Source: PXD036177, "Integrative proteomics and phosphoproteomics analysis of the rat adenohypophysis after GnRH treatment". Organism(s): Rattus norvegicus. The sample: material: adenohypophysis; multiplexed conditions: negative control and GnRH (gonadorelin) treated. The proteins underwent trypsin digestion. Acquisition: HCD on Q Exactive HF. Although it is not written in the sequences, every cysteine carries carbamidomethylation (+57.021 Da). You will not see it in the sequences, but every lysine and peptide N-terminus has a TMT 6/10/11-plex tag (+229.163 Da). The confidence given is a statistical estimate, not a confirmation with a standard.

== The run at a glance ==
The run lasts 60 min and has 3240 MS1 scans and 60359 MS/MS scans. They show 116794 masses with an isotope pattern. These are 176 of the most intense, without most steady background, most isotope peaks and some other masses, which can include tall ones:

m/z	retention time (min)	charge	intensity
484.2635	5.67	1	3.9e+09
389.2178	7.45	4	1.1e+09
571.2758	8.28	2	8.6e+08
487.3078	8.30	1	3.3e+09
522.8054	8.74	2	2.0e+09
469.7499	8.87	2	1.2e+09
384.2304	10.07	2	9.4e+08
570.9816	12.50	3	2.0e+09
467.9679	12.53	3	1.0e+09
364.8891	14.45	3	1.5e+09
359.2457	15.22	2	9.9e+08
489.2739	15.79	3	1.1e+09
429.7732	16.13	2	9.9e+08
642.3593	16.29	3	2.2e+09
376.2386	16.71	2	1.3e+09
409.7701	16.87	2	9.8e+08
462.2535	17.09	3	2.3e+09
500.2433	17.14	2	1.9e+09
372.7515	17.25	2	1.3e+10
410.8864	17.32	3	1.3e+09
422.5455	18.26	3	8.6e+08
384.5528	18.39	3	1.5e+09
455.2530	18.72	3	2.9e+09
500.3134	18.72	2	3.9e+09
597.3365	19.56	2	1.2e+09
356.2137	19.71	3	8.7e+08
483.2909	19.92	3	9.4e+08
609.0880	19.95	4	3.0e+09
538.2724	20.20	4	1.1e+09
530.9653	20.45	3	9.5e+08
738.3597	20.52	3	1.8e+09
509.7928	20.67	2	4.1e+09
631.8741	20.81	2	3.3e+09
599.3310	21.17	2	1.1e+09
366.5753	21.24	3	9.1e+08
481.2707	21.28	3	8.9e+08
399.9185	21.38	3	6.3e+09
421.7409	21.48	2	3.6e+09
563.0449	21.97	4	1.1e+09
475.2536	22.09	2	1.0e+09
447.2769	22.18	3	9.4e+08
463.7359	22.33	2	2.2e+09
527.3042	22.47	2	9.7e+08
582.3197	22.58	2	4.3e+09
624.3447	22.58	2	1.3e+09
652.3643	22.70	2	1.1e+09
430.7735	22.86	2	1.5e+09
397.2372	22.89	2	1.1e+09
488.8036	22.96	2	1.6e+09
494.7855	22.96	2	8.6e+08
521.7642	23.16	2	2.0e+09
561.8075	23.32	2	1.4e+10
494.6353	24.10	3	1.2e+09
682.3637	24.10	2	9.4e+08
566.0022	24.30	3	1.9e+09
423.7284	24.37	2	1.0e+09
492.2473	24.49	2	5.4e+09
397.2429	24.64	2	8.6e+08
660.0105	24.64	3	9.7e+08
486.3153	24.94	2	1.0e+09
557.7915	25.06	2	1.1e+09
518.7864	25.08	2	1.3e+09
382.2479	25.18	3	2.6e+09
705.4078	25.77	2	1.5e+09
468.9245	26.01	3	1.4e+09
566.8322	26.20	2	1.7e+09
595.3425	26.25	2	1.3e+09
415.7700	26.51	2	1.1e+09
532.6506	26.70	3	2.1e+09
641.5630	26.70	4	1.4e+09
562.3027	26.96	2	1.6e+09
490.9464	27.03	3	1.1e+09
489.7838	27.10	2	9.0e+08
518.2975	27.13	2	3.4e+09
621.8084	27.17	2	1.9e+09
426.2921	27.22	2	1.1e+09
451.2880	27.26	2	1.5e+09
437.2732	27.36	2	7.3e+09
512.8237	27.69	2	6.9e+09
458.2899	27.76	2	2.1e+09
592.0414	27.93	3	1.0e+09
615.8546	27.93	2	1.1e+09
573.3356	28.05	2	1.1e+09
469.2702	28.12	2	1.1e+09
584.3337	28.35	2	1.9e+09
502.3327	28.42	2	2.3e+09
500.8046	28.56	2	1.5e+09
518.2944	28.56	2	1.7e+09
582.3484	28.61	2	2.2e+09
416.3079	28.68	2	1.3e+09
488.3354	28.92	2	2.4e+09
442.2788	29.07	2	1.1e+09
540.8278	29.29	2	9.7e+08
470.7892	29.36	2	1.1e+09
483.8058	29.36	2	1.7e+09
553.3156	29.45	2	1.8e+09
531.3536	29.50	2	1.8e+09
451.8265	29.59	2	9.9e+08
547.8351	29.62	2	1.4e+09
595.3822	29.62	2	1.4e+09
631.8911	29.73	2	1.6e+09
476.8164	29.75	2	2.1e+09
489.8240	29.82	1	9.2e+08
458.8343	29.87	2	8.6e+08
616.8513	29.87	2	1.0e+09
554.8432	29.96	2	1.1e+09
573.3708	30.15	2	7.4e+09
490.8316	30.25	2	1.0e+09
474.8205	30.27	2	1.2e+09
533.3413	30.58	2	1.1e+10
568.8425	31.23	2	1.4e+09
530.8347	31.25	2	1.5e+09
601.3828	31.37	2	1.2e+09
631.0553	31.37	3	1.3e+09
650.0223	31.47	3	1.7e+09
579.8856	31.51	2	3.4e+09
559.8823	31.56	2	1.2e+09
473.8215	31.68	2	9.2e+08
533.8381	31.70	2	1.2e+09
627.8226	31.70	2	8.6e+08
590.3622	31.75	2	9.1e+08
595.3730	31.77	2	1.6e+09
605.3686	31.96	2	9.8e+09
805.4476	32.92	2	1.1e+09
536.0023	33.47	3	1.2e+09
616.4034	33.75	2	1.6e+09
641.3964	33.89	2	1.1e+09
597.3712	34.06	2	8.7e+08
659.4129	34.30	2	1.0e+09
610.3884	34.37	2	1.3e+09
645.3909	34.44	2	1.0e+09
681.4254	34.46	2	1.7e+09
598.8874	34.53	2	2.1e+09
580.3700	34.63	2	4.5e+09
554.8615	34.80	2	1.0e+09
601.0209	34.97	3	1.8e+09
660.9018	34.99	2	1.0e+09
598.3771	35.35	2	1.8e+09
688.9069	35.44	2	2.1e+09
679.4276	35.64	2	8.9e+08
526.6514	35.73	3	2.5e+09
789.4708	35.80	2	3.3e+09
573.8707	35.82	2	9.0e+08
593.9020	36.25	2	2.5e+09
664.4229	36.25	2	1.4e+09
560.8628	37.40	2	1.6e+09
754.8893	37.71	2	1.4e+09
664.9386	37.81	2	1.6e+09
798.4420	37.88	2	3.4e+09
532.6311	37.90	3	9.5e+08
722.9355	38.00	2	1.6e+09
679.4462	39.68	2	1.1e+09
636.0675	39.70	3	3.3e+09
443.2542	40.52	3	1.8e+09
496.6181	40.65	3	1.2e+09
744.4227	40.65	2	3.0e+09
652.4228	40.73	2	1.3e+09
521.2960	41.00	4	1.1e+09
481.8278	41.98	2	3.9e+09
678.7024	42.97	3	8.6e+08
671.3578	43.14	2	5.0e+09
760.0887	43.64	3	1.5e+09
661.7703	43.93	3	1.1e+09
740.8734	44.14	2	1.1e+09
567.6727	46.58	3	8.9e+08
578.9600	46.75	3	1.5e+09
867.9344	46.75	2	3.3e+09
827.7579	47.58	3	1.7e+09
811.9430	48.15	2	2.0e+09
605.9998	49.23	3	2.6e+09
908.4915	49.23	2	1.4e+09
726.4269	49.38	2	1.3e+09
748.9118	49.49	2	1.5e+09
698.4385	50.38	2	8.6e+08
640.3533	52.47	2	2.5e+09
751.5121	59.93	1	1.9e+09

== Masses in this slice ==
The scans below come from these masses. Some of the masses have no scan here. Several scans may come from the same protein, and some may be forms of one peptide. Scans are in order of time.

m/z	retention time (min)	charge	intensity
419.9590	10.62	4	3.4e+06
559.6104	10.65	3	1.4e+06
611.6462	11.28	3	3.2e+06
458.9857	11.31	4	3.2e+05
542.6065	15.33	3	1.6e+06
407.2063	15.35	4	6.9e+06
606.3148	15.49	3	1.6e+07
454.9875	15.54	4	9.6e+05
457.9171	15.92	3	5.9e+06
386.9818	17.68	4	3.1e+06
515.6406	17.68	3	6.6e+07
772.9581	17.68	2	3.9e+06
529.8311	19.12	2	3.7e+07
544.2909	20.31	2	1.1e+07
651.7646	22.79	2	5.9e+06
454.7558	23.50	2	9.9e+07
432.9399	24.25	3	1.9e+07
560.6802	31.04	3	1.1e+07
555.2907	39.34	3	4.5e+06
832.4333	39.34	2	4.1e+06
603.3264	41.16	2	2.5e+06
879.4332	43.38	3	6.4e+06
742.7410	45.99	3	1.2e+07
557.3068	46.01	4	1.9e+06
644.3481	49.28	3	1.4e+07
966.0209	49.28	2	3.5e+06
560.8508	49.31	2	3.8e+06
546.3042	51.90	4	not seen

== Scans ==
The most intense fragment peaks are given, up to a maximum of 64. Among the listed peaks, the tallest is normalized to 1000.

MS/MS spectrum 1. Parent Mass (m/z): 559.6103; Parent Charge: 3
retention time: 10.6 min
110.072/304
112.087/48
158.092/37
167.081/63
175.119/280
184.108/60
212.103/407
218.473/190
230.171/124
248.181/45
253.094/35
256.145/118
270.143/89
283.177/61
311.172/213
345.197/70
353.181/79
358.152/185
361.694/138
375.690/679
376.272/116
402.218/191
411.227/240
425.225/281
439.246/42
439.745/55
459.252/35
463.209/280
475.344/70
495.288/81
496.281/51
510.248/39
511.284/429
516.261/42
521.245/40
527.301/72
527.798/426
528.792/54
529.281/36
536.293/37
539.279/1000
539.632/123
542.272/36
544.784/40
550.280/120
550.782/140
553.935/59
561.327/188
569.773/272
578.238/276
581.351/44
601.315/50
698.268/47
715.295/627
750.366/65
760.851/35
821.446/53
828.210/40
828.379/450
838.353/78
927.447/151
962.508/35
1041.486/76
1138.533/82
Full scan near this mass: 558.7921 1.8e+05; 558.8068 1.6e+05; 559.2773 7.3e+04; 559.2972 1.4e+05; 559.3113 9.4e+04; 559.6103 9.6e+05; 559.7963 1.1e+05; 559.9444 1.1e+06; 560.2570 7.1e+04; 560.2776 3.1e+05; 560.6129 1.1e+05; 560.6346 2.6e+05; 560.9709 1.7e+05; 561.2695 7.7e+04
Putative IDs:
#1 DGHPNVLHDCQR, confident
Identified fragments: b3 at 539.279, b5++ at 375.690, y5 at 715.295, y6 at 828.379, a3 at 511.284, internal PN at 212.103, immonium H at 110.072, b6++ at 425.225, y1 at 175.119, y3 at 463.209, y4 at 578.238, y9++ at 569.773, internal PNV at 311.172, b2 at 402.218, y5++ at 358.152, y7 at 927.447, tag ion at 230.171, b3++ at 270.143, y9 at 1138.533, y8 at 1041.486, b1 at 345.197, b5 at 750.366, internal PN-CO at 184.108, precursor-NH3+++ at 553.935, immonium R-NH3 at 112.087, y5-NH3 at 698.268, y8++ at 521.245, y1-NH3 at 158.092, internal HD at 253.094

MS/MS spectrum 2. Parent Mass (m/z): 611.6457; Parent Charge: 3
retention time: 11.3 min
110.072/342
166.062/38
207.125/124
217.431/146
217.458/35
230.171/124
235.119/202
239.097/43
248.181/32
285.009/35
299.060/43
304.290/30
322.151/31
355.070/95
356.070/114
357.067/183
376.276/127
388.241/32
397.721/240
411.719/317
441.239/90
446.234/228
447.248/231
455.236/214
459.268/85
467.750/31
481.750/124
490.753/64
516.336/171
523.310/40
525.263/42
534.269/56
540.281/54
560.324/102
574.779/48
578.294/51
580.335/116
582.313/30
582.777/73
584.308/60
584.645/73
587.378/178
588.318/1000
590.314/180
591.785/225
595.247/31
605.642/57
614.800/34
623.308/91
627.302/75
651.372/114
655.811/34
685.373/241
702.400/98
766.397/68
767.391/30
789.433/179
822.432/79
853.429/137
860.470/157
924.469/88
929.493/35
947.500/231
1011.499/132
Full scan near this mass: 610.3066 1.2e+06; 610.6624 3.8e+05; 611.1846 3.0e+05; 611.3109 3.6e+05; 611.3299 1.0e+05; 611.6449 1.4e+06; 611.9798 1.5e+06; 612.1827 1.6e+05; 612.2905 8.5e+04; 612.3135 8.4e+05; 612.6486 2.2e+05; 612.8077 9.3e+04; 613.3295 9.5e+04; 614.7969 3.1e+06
Putative IDs:
#1 GTAEPHSASDAGM(+15.99)K, confident
Identified fragments: b4 at 588.318, immonium H at 110.072, b6++ at 411.719, b5 at 685.373, y8-CH4SO at 947.500, b7-H2O++ at 446.234, b10++ at 591.785, b7++ at 455.236, internal PH at 235.119, precursor-CH4SO+++ at 590.314, y6-CH4SO at 789.433, y3-CH4SO at 516.336, y7-CH4SO at 860.470, y6 at 853.429, y8 at 1011.499, y1 at 376.276, internal PH-CO at 207.125, tag ion at 230.171, b8-H2O++ at 481.750, y3 at 580.335, y4 at 651.372, a4 at 560.324, y5-CH4SO at 702.400, y10++ at 623.308, y7 at 924.469, b6 at 822.432, b11++ at 627.302, b10-H2O++ at 582.777, y5 at 766.397, b8++ at 490.753, precursor-H2O+++ at 605.642, b9++ at 534.269, y9++ at 574.779, b9-H2O++ at 525.263, y2 at 523.310, y10-NH3++ at 614.800, b12++ at 655.811, b2 at 388.241, internal PHSASD at 595.247, internal PHS at 322.151

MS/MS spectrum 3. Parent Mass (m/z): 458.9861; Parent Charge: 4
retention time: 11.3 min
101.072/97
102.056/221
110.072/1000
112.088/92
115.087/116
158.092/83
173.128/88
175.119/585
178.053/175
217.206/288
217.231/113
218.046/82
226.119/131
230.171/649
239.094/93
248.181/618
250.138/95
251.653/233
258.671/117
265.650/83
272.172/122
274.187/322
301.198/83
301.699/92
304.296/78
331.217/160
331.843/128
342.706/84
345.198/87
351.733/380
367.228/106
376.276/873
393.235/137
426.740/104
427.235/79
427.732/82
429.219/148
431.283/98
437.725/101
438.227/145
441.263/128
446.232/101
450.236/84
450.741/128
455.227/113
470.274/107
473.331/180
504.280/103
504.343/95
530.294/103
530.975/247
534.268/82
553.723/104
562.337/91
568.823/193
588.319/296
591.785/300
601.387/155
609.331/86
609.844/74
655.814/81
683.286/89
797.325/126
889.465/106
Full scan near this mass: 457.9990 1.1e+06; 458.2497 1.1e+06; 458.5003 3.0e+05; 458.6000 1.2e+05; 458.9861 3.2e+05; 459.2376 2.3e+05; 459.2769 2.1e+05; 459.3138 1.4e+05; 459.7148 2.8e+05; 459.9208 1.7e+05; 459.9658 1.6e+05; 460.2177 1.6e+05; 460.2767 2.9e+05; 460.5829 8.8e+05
The same neutral mass as scan 2, at another charge and at about the same time. The peaks in common include that scan's b4, b9++, b10++, b12++ and y1.
Putative IDs:
#1 GTAEPHSASDAGM(+15.99)K, fairly confident
Identified fragments: immonium H at 110.072, y1 at 376.276, tag ion at 230.171, b10++ at 591.785, b4 at 588.319, immonium E at 102.056, b3-H2O at 441.263, b7-H2O++ at 446.232, a3 at 431.283, b9++ at 534.268, b12++ at 655.814

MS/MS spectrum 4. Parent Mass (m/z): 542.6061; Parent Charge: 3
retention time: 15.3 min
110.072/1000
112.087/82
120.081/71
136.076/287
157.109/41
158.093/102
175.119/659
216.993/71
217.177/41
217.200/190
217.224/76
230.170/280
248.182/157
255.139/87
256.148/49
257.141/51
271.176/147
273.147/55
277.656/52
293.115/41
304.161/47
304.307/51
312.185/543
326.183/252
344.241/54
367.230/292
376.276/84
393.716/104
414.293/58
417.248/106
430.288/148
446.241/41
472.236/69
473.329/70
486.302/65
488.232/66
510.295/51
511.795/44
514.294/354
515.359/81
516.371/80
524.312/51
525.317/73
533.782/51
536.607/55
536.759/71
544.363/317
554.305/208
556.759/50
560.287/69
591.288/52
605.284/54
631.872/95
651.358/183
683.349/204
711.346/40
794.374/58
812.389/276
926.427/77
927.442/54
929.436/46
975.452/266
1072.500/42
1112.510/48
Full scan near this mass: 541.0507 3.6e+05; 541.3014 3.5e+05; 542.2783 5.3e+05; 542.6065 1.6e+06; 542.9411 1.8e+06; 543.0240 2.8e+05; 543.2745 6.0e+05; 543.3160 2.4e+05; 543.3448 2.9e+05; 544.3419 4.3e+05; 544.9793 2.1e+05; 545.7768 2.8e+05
Putative IDs:
#1 HFHYEEHLER, confident
Identified fragments: immonium H at 110.072, y1 at 175.119, b2 at 514.294, b1 at 367.230, immonium Y at 136.076, tag ion at 230.170, y6 at 812.389, y7 at 975.452, b3++ at 326.183, y4 at 554.305, y5 at 683.349, b3 at 651.358, y3 at 417.248, y1-NH3 at 158.093, immonium R-NH3 at 112.087, immonium F at 120.081, b6++ at 536.759, b5++ at 472.236, y7++ at 488.232, a2 at 486.302, y6-H2O at 794.374, precursor-H2O+++ at 536.607, b7++ at 605.284, y4++ at 277.656, y8++ at 556.759, y8 at 1112.510, y2 at 304.161, b6 at 1072.500, y1-H2O at 157.109, internal YE at 293.115

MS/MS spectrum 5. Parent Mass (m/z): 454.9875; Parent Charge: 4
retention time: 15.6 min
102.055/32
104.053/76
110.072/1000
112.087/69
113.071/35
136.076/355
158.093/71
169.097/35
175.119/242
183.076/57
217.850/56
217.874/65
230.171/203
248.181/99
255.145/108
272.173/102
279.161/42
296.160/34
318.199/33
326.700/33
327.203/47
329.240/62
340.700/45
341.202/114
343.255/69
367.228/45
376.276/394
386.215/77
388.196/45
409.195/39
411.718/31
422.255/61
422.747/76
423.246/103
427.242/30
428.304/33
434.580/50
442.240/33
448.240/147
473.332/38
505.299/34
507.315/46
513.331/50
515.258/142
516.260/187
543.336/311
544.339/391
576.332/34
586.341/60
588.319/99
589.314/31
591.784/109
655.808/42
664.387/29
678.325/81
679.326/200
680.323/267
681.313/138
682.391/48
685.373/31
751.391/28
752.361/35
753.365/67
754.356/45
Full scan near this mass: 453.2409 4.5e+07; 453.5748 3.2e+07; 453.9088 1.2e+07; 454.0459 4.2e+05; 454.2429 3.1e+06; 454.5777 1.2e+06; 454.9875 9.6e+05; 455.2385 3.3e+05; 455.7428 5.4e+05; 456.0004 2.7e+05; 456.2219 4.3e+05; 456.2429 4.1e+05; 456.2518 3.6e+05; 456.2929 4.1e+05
Relative to scan 2, the neutral mass is about 15.99 Da lighter. Recurring here: that scan's b4, b5, b6++, b10++, b12++ and y1. Moved by the same mass: scan 2's y2 to 507.315.
Putative IDs:
#1 GTAEPHSASDAGMK, fairly confident
Identified fragments: immonium H at 110.072, y1 at 376.276, tag ion at 230.171, b10++ at 591.784, b4 at 588.319, immonium M at 104.053, y2 at 507.315, b12++ at 655.808, immonium E at 102.055, b5 at 685.373, b6++ at 411.718

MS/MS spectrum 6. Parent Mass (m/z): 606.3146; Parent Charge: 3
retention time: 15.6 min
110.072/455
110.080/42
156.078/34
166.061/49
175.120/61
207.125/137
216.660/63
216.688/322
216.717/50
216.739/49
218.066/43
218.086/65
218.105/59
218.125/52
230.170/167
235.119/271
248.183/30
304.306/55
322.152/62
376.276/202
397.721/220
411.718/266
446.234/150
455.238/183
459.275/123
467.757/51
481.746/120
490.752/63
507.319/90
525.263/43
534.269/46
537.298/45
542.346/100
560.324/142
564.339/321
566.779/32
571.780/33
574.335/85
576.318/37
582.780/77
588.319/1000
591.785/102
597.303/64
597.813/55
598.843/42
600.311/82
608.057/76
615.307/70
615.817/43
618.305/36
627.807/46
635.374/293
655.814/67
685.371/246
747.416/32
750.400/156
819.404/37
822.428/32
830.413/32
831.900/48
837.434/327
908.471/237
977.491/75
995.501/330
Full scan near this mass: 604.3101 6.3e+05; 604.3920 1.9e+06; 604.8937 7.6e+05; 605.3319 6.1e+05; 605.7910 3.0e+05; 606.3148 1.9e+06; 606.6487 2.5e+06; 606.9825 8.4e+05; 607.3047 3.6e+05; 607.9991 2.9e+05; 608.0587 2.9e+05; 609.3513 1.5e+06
The same neutral mass as scan 5, at another charge and at about the same time. Shared peaks include that scan's b4, b5, b6++, b10++, b12++, y1 and y2.
Putative IDs:
#1 GTAEPHSASDAGMK, confident
Identified fragments: b4 at 588.319, immonium H at 110.072, y8 at 995.501, y6 at 837.434, y3 at 564.339, y4 at 635.374, internal PH at 235.119, b6++ at 411.718, b5 at 685.371, y7 at 908.471, y1 at 376.276, b7++ at 455.238, tag ion at 230.170, y5 at 750.400, b7-H2O++ at 446.234, a4 at 560.324, internal PH-CO at 207.125, b3 at 459.275, b8-H2O++ at 481.746, b10++ at 591.785, y2 at 507.319, precursor-H2O+++ at 600.311, b10-H2O++ at 582.780, y8-H2O at 977.491, y10++ at 615.307, b12++ at 655.814, b8++ at 490.752, internal PHS at 322.152, b9++ at 534.269, b9-H2O++ at 525.263, b11-H2O++ at 618.305, b6 at 822.428, y9++ at 566.779

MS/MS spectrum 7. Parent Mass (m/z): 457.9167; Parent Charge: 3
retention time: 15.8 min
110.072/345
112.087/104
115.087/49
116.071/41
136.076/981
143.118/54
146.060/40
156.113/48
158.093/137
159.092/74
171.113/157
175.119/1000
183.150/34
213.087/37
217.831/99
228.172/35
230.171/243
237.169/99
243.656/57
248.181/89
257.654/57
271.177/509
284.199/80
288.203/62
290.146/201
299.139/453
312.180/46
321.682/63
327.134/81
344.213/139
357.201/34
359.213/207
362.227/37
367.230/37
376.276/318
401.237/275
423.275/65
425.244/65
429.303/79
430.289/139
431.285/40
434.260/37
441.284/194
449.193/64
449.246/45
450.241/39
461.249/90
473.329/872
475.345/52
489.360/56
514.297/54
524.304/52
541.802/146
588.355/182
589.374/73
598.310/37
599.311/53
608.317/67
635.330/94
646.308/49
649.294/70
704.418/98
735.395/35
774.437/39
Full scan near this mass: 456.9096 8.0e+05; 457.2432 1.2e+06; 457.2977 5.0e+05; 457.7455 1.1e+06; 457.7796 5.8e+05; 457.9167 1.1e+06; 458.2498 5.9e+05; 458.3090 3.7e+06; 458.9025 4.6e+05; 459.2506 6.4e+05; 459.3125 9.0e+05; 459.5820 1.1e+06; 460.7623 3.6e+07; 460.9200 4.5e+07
Putative IDs:
#1 SLHRPFDDR, fairly confident
Identified fragments: y1 at 175.119, immonium H at 110.072, tag ion at 230.171, y2 at 290.146, b7++ at 541.802, b2 at 430.289, y1-NH3 at 158.093, immonium R-NH3 at 112.087, y5 at 649.294, b8++ at 599.311, b4++ at 362.227

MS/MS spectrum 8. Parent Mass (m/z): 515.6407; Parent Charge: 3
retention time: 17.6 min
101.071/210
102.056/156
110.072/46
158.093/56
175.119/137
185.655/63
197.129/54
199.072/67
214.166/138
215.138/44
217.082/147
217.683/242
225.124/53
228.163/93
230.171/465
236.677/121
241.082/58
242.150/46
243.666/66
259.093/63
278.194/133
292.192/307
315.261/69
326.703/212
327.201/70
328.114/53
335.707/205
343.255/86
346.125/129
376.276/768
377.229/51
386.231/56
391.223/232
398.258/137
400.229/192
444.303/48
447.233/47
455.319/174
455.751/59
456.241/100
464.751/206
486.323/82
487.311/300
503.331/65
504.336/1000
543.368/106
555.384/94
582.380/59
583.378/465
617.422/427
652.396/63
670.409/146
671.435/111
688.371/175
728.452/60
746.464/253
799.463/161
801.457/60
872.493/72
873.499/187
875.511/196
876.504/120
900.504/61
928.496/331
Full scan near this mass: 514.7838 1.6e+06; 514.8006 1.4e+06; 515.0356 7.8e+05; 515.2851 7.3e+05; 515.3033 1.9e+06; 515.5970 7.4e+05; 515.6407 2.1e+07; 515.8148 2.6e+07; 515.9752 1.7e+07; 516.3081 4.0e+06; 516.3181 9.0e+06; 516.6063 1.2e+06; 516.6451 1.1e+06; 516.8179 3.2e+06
Putative IDs:
#1 AQLGAEELQK, confident
Identified fragments: y2 at 504.336, y1 at 376.276, tag ion at 230.171, y3 at 617.422, b7 at 928.496, y2-NH3 at 487.311, y4 at 746.464, immonium Q at 101.071, y5 at 875.511, b6 at 799.463, immonium E at 102.056, b5 at 670.409, y2-H2O at 486.323, b5-H2O at 652.396, a7 at 900.504, y4-H2O at 728.452, internal LGA at 242.150

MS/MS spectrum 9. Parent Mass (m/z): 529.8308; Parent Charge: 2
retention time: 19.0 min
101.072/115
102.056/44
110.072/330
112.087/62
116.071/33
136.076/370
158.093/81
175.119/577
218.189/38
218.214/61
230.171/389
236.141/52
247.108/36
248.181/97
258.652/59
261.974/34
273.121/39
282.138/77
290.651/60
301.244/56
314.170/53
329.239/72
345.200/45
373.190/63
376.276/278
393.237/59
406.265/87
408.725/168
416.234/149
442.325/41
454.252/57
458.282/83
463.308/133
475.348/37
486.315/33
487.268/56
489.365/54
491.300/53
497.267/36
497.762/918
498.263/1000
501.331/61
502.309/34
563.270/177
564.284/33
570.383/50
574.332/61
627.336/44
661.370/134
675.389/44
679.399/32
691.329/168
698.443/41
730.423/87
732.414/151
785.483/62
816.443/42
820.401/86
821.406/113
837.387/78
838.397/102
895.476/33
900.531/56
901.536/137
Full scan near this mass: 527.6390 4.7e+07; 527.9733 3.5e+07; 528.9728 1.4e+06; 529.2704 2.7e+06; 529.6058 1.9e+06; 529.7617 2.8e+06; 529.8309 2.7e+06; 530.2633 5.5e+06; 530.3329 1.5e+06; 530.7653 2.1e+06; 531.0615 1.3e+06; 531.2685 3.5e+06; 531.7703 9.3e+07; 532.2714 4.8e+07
Putative IDs:
#1 VIQQSVR, fairly confident
Identified fragments: y1 at 175.119, tag ion at 230.171, immonium Q at 101.072, y6 at 730.423, y1-NH3 at 158.093, b1 at 329.239, b5 at 785.483, immonium R-NH3 at 112.087, a1 at 301.244, y4-H2O++ at 236.141, b3 at 570.383, b2 at 442.325, b4 at 698.443

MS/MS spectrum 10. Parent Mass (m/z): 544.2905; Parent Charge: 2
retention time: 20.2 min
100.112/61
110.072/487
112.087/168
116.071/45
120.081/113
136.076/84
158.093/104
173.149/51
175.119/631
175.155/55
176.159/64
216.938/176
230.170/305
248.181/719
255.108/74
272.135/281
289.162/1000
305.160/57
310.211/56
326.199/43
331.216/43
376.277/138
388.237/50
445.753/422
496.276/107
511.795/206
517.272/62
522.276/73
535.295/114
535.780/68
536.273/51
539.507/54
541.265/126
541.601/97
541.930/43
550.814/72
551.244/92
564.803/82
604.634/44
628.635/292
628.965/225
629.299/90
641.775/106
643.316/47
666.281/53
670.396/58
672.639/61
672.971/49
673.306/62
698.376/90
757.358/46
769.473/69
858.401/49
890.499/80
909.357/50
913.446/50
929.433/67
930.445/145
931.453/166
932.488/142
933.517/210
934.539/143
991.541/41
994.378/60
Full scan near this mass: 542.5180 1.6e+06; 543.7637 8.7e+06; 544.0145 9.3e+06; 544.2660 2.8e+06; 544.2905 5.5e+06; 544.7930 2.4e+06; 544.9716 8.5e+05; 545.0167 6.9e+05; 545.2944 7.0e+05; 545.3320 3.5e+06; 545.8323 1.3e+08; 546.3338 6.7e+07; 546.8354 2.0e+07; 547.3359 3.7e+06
Putative IDs:
#1 TGFYTNR, leaning
Identified fragments: y2 at 289.162, y1 at 175.119, tag ion at 230.170, y2-NH3 at 272.135, immonium R-NH3 at 112.087, precursor-H2O++ at 535.295, immonium F at 120.081, y1-NH3 at 158.093, b4 at 698.376, immonium Y at 136.076, precursor-NH3++ at 535.780, b2 at 388.237, b6 at 913.446, y6 at 757.358, b1 at 331.216

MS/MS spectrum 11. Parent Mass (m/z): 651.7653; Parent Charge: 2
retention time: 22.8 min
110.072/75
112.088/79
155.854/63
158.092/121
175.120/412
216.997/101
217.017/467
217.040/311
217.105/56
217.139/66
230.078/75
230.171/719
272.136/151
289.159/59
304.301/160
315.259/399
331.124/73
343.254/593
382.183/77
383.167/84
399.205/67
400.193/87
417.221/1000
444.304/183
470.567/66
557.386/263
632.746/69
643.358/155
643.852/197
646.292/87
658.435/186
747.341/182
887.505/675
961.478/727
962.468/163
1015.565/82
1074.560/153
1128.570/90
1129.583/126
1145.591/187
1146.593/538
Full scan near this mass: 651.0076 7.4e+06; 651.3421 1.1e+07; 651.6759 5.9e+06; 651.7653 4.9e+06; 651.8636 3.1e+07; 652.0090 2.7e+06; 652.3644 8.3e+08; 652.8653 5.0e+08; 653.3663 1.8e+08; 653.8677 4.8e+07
Putative IDs: unassigned

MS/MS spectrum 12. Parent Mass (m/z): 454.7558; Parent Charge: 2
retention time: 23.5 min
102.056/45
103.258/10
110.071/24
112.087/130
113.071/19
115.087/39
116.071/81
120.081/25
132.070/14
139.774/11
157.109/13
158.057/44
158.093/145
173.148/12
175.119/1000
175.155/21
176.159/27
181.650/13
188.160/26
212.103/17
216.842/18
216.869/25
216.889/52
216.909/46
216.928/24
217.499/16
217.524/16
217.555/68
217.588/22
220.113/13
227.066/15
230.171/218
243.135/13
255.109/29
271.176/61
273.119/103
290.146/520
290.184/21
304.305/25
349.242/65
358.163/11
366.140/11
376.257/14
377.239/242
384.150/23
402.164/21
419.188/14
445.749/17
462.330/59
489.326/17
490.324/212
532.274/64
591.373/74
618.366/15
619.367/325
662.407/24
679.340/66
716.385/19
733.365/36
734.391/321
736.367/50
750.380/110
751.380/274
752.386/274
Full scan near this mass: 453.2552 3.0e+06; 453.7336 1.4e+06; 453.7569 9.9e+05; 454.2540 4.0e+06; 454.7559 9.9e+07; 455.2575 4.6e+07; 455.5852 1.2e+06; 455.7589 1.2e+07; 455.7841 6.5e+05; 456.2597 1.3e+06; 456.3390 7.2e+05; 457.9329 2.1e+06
Putative IDs: no reliable match

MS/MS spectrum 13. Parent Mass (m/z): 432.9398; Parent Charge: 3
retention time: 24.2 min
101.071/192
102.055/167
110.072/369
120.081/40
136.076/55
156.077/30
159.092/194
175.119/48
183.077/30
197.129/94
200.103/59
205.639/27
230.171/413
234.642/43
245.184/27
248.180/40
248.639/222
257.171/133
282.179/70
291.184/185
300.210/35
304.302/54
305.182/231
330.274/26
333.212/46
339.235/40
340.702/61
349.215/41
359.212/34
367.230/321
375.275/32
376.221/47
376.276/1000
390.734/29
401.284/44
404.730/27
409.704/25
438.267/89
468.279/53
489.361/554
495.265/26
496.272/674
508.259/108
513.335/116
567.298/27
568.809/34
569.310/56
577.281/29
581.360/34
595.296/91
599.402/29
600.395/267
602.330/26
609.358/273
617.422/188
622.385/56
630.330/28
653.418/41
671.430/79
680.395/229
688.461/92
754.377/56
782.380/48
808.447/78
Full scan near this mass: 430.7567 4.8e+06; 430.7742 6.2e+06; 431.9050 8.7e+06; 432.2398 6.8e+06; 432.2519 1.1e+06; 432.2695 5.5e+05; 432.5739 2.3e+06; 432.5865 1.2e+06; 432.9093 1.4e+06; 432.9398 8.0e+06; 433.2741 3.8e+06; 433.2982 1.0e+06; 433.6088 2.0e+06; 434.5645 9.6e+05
Putative IDs:
#1 HELAQLK, confident
Identified fragments: y1 at 376.276, b2 at 496.272, y2 at 489.361, tag ion at 230.171, immonium H at 110.072, b1 at 367.230, b3 at 609.358, y3-NH3 at 600.395, b3++ at 305.182, b4 at 680.395, b2++ at 248.639, immonium Q at 101.071, y3 at 617.422, immonium E at 102.055, y4 at 688.461, y4-NH3 at 671.430, b5 at 808.447, b4++ at 340.702, internal AQ at 200.103, a2 at 468.279, a1 at 339.235, a3 at 581.360, b5++ at 404.730, y2++ at 245.184

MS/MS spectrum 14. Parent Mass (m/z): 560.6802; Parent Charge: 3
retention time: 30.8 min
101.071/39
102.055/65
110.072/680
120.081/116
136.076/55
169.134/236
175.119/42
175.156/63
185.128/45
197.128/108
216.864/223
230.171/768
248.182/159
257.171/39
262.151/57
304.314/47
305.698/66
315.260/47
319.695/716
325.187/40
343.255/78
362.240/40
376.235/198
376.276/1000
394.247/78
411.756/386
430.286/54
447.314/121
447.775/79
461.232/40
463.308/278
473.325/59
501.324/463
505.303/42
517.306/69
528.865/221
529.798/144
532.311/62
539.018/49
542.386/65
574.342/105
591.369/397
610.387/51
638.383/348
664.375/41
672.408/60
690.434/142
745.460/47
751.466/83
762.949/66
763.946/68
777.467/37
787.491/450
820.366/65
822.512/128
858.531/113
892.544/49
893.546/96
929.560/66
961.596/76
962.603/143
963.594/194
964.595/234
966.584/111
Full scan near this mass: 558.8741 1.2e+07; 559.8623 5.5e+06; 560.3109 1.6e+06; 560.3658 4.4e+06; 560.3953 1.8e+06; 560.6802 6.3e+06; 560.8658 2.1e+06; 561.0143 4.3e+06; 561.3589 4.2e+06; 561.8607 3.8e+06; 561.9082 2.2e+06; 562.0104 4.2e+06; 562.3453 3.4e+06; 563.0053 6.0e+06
Putative IDs:
#1 SLAHLAAPVQSK, confident
Identified fragments: y1 at 376.276, tag ion at 230.171, b4++ at 319.695, immonium H at 110.072, b3 at 501.324, y5 at 787.491, y3 at 591.369, b6++ at 411.756, b4 at 638.383, y2 at 463.308, internal PV-CO at 169.134, b5++ at 376.235, y4 at 690.434, b6 at 822.512, y6 at 858.531, internal PV at 197.128, y3-NH3 at 574.342, b7 at 893.546, b5 at 751.466, y5++ at 394.247, y7 at 929.560, a3 at 473.325, b2 at 430.286, a4 at 610.387, internal LA at 185.128, internal PVQ at 325.187, immonium Q at 101.071

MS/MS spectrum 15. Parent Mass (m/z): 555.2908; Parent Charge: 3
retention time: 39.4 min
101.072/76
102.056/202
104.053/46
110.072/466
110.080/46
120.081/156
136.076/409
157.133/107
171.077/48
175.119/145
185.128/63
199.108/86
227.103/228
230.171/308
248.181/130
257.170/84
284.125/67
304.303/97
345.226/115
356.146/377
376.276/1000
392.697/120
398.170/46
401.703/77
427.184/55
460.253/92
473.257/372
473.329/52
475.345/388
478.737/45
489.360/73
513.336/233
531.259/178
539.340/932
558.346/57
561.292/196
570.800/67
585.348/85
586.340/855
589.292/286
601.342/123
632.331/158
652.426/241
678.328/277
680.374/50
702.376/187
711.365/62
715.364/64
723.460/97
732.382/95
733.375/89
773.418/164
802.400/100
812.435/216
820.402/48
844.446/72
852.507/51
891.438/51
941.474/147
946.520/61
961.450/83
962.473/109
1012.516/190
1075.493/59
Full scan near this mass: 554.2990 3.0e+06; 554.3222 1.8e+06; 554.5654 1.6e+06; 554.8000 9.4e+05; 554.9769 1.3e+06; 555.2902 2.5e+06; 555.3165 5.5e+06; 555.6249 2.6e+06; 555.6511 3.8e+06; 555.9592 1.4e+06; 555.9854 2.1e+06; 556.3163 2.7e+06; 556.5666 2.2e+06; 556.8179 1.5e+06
Putative IDs:
#1 EMAATSAAIEDAVR, confident
Identified fragments: tag ion at 230.171, y5 at 589.292, immonium E at 102.056, b3 at 561.292, y6 at 702.376, y7 at 773.418, b4 at 632.331, y1 at 175.119, y3 at 345.226, b8 at 962.473, b6-H2O at 802.400, y4 at 460.253, b5 at 733.375, y8 at 844.446, b5-H2O at 715.364, b7 at 891.438, b6 at 820.402, immonium M at 104.053

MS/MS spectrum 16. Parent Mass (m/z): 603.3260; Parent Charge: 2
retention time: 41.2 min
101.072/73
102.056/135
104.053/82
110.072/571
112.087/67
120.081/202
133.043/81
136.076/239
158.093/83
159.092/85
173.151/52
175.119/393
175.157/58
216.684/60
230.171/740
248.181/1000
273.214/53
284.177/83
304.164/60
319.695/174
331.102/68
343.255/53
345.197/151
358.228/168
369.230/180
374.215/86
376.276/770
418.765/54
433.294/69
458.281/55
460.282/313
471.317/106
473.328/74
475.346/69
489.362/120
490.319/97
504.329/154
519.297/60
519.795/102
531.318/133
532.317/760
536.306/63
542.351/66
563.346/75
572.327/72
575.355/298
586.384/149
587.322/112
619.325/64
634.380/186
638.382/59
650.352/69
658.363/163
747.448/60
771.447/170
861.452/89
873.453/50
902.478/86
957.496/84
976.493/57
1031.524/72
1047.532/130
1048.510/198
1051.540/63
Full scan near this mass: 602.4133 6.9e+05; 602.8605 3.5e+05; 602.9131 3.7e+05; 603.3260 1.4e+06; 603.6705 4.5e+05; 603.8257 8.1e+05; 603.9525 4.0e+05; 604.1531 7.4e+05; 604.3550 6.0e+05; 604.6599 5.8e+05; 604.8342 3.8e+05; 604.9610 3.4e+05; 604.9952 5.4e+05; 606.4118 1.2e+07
Putative IDs:
#1 DIEALMER, confident
Identified fragments: tag ion at 230.171, y1 at 175.119, b5 at 771.447, b4 at 658.363, b1 at 345.197, immonium E at 102.056, b3 at 587.322, y7 at 861.452, y1-NH3 at 158.093, immonium M at 104.053, b7 at 1031.524, immonium R-NH3 at 112.087, y5 at 619.325, y2 at 304.164, b2 at 458.281

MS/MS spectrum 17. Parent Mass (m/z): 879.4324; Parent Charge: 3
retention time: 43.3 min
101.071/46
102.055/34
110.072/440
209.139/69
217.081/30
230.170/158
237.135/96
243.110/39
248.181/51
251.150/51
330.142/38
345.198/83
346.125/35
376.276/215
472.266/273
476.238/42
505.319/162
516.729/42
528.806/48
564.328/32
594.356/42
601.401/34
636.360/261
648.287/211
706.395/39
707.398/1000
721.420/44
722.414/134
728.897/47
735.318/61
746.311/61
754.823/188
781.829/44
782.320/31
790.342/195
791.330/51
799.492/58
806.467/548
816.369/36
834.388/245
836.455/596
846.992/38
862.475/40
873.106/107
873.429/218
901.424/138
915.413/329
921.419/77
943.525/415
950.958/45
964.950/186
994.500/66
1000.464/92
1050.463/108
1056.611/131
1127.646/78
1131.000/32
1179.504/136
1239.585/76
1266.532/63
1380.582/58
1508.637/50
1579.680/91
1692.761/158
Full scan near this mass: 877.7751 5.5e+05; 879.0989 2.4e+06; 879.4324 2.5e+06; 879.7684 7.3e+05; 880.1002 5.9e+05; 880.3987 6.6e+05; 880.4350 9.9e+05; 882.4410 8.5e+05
Putative IDs:
#1 DMGDSVSEESNQALHVAMEK picked at isotope +1, confident
Identified fragments: y4 at 707.398, y5 at 806.467, immonium H at 110.072, y6 at 943.525, b15++ at 915.413, y6++ at 472.266, y3 at 636.360, b6 at 834.388, precursor-NH3+++ at 873.429, y1 at 376.276, b4 at 648.287, b16++ at 964.950, y2 at 505.319, tag ion at 230.170, b14 at 1692.761, b9 at 1179.504, y7 at 1056.611, b8 at 1050.463, internal HV at 237.135, b17++ at 1000.464, b13 at 1579.680, b1 at 345.198, y8 at 1127.646, b7 at 921.419, internal HV-CO at 209.139, y16++ at 994.500, b10 at 1266.532, b5 at 735.318, b11 at 1380.582, internal LH at 251.150, b12 at 1508.637, y7++ at 528.806, y11++ at 728.897, immonium Q at 101.071, b2 at 476.238, internal NQ at 243.110, internal SNQ at 330.142, b6-H2O at 816.369, internal SEE at 346.125, immonium E at 102.055, y8++ at 564.328, internal SE at 217.081

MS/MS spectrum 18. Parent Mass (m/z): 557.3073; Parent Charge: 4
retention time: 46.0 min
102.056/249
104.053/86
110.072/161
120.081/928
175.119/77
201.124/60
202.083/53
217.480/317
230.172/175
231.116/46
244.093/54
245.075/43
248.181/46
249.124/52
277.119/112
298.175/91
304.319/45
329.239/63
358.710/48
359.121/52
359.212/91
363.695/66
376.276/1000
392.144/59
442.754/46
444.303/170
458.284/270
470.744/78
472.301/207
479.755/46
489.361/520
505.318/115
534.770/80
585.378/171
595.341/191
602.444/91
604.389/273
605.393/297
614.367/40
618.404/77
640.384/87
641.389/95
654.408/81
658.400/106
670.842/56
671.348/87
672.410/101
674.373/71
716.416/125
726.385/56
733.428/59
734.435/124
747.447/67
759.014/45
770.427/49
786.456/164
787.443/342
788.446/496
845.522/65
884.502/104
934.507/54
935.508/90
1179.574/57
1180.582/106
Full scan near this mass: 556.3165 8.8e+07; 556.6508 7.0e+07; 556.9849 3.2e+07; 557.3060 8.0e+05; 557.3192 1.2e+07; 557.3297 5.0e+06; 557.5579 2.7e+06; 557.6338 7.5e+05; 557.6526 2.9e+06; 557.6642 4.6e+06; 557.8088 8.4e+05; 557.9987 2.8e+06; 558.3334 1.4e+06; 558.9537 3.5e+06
Putative IDs:
#1 ELLSNVDQDVHELEK, confident
Identified fragments: y1 at 376.276, immonium E at 102.056, b2 at 472.301, tag ion at 230.172, b3 at 585.378, a2 at 444.303, b5 at 786.456, immonium H at 110.072, y2 at 505.318, y5 at 884.502, b4 at 672.410, b1 at 359.212, y9++ at 671.348, b4-H2O at 654.408, y3 at 618.404, y4 at 747.447, y14++ at 934.507, internal DQD at 359.121, y5++ at 442.754
Further peaks fit a co-eluting peptide: VEVTEFEDIK/3 at m/z 556.32, with b2 at 458.284, y2 at 489.361, y3 at 604.389, b4 at 658.400, y4 at 733.428, b5 at 787.443

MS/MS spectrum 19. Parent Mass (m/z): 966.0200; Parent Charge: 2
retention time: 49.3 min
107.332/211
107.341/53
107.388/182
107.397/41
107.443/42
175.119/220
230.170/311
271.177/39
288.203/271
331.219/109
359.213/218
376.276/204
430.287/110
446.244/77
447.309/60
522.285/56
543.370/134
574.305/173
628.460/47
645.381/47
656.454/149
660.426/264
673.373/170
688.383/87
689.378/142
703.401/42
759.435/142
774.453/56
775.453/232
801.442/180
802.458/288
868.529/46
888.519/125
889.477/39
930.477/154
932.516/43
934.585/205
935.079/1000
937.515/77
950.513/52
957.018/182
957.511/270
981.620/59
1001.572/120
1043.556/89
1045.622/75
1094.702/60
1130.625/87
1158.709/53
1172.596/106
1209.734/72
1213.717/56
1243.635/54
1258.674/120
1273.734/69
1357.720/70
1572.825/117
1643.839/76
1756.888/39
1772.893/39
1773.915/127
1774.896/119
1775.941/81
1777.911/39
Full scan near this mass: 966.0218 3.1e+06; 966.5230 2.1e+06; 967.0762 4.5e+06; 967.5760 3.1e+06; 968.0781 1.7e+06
Putative IDs:
#1 ESQVQELEASLAELR, confident
Identified fragments: tag ion at 230.170, y2 at 288.203, precursor-NH3++ at 957.511, y1 at 175.119, b1 at 359.213, precursor-H2O++ at 957.018, b5 at 801.442, b3 at 574.305, b4 at 673.373, b6 at 930.477, y7 at 759.435, y9 at 1001.572, y11 at 1258.674, y14 at 1572.825, a1 at 331.219, b8 at 1172.596, b7 at 1043.556, y10 at 1130.625, b2 at 446.244, b13 at 1643.839, y12 at 1357.720, b9 at 1243.635, a4 at 645.381, y2-NH3 at 271.177

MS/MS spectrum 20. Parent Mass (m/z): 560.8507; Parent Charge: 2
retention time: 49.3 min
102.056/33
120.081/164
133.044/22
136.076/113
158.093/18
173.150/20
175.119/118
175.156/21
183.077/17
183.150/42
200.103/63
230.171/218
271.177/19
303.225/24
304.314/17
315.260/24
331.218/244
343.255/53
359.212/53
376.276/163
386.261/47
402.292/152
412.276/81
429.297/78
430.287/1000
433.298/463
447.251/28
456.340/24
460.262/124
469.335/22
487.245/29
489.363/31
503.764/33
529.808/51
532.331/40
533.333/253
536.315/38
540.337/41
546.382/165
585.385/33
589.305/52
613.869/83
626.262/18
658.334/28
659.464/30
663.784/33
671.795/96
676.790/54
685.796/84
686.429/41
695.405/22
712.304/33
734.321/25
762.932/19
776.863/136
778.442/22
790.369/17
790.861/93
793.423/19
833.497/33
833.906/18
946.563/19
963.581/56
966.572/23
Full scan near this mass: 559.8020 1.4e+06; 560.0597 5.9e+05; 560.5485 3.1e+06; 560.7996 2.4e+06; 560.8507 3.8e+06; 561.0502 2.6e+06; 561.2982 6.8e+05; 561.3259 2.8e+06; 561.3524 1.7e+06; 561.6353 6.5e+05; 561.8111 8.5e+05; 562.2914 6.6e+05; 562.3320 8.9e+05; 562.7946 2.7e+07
Putative IDs:
#1 LLETFLR, fairly confident
Identified fragments: tag ion at 230.171, immonium F at 120.081, y1 at 175.119, b1 at 343.255, b4 at 686.429, y4 at 536.315, b3 at 585.385, b5 at 833.497, immonium E at 102.056, b2 at 456.340, a1 at 315.260, y6 at 778.442, y2-NH3 at 271.177, y1-NH3 at 158.093

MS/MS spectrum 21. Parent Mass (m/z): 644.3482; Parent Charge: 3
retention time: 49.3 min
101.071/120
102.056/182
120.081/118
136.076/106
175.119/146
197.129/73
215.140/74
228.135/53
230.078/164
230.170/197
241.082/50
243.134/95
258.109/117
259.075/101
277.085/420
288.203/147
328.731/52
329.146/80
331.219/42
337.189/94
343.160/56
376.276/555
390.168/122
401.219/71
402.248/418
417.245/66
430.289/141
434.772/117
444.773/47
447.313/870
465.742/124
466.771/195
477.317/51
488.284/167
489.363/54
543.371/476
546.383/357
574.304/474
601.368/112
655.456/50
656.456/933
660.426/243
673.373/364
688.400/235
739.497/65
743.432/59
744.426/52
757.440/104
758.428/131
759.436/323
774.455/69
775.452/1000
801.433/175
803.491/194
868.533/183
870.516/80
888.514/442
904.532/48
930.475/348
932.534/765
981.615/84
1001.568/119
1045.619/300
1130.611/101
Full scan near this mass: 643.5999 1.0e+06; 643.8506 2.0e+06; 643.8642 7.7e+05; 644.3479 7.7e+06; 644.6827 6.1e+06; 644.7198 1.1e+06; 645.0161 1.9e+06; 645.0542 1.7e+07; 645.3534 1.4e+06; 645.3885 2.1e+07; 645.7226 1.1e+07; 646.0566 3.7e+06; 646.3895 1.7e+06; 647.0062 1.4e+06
Same neutral mass as scan 19, at another charge and at about the same time. The peaks in common include that scan's b4, b5, b6, y1, y2, y7, y9 and y10.
Putative IDs:
#1 ESQVQELEASLAELR, confident
Identified fragments: b3 at 574.304, b4 at 673.373, b6 at 930.475, y7 at 759.436, y6 at 688.400, tag ion at 230.170, immonium E at 102.056, b5 at 801.433, y4 at 488.284, y2 at 288.203, y1 at 175.119, immonium Q at 101.071, y9 at 1001.568, y5 at 601.368, y10 at 1130.611, y3 at 417.245, a1 at 331.219

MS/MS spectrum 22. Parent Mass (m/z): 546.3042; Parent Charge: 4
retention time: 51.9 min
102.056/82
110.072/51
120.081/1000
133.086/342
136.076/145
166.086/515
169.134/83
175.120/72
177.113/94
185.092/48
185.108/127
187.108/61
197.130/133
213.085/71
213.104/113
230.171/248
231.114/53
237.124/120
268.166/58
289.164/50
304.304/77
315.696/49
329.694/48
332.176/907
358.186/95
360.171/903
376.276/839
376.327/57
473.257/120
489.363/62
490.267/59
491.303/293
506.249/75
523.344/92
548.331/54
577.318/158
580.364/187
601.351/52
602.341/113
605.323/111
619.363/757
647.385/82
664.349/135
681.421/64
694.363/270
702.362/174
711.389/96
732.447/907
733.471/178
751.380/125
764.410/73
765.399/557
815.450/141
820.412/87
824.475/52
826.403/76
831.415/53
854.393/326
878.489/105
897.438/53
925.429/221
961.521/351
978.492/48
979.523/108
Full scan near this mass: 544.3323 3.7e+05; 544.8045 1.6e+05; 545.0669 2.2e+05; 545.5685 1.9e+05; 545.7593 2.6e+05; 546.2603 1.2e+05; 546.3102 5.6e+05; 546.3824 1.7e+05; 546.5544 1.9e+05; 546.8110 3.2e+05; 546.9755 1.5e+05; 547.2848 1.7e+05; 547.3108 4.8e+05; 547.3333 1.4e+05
Putative IDs:
#1 EM(+15.99)VPEFVVPDLTGFK, confident
Identified fragments: immonium F at 120.081, y1 at 376.276, tag ion at 230.171, y3 at 580.364, b4 at 702.362, a3 at 577.318, b3 at 605.323, y2 at 523.344, immonium E at 102.056, b2 at 506.249, y4 at 681.421, b5 at 831.415, b6 at 978.492

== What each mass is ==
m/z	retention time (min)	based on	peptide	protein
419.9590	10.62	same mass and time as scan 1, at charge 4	DGHPNVLHDCQR	Hip1r
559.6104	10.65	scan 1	DGHPNVLHDCQR	Hip1r
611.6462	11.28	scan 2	GTAEPHSASDAGM(+15.99)K	Abhd12
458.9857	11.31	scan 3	GTAEPHSASDAGM(+15.99)K	Abhd12
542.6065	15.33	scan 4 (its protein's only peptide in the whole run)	HFHYEEHLER	Rgcc (rests on one peptide)
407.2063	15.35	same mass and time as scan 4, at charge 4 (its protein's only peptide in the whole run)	HFHYEEHLER	Rgcc (rests on one peptide)
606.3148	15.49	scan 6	GTAEPHSASDAGMK	Abhd12
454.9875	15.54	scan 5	GTAEPHSASDAGMK	Abhd12
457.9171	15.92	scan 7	SLHRPFDDR	Arhgef2
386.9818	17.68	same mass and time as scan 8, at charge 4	AQLGAEELQK	Golga2
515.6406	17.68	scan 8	AQLGAEELQK	Golga2
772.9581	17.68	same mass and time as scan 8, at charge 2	AQLGAEELQK	Golga2
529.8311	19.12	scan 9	VIQQSVR	Arhgef2
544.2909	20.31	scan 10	TGFYTNR (uncertain)	Mrpl41, if the peptide is right
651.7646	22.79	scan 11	unlabelled	-
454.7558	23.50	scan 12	unlabelled	-
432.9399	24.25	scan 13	HELAQLK	Hip1r
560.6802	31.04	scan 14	SLAHLAAPVQSK	Golga2
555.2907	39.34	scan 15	EMAATSAAIEDAVR	Hip1r
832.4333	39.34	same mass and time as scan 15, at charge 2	EMAATSAAIEDAVR	Hip1r
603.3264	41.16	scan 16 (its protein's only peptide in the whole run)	DIEALMER	Sesn2 (rests on one peptide)
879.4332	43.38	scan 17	DMGDSVSEESNQALHVAMEK picked at isotope +1	Golga2
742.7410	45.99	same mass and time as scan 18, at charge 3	ELLSNVDQDVHELEK	Arhgef2
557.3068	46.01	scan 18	ELLSNVDQDVHELEK	Arhgef2
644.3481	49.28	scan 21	ESQVQELEASLAELR	Golga2
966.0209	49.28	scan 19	ESQVQELEASLAELR	Golga2
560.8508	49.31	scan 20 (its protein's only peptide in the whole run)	LLETFLR	Xkr7 (rests on one peptide)
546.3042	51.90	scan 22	EM(+15.99)VPEFVVPDLTGFK	Mrpl41

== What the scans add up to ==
- Scans 1, 13 and 15: 3 peptides of Huntingtin-interacting protein 1-related protein (Hip1r, Q99PW9). These scans cover residues 108-119, 427-433 and 797-810 of its 1079 residues.
- Scans 7, 9 and 18: 3 peptides of Rho guanine nucleotide exchange factor 2 (Arhgef2, Q5FVC2). These scans cover residues 425-439, 566-572 and 916-924 of its 985 residues.
- Scans 8, 14, 17, 19 and 21: 4 peptides of Golgin subfamily A member 2 (Golga2, Q62839). These scans cover residues 331-340, 429-443, 763-774 and 784-803 of its 998 residues.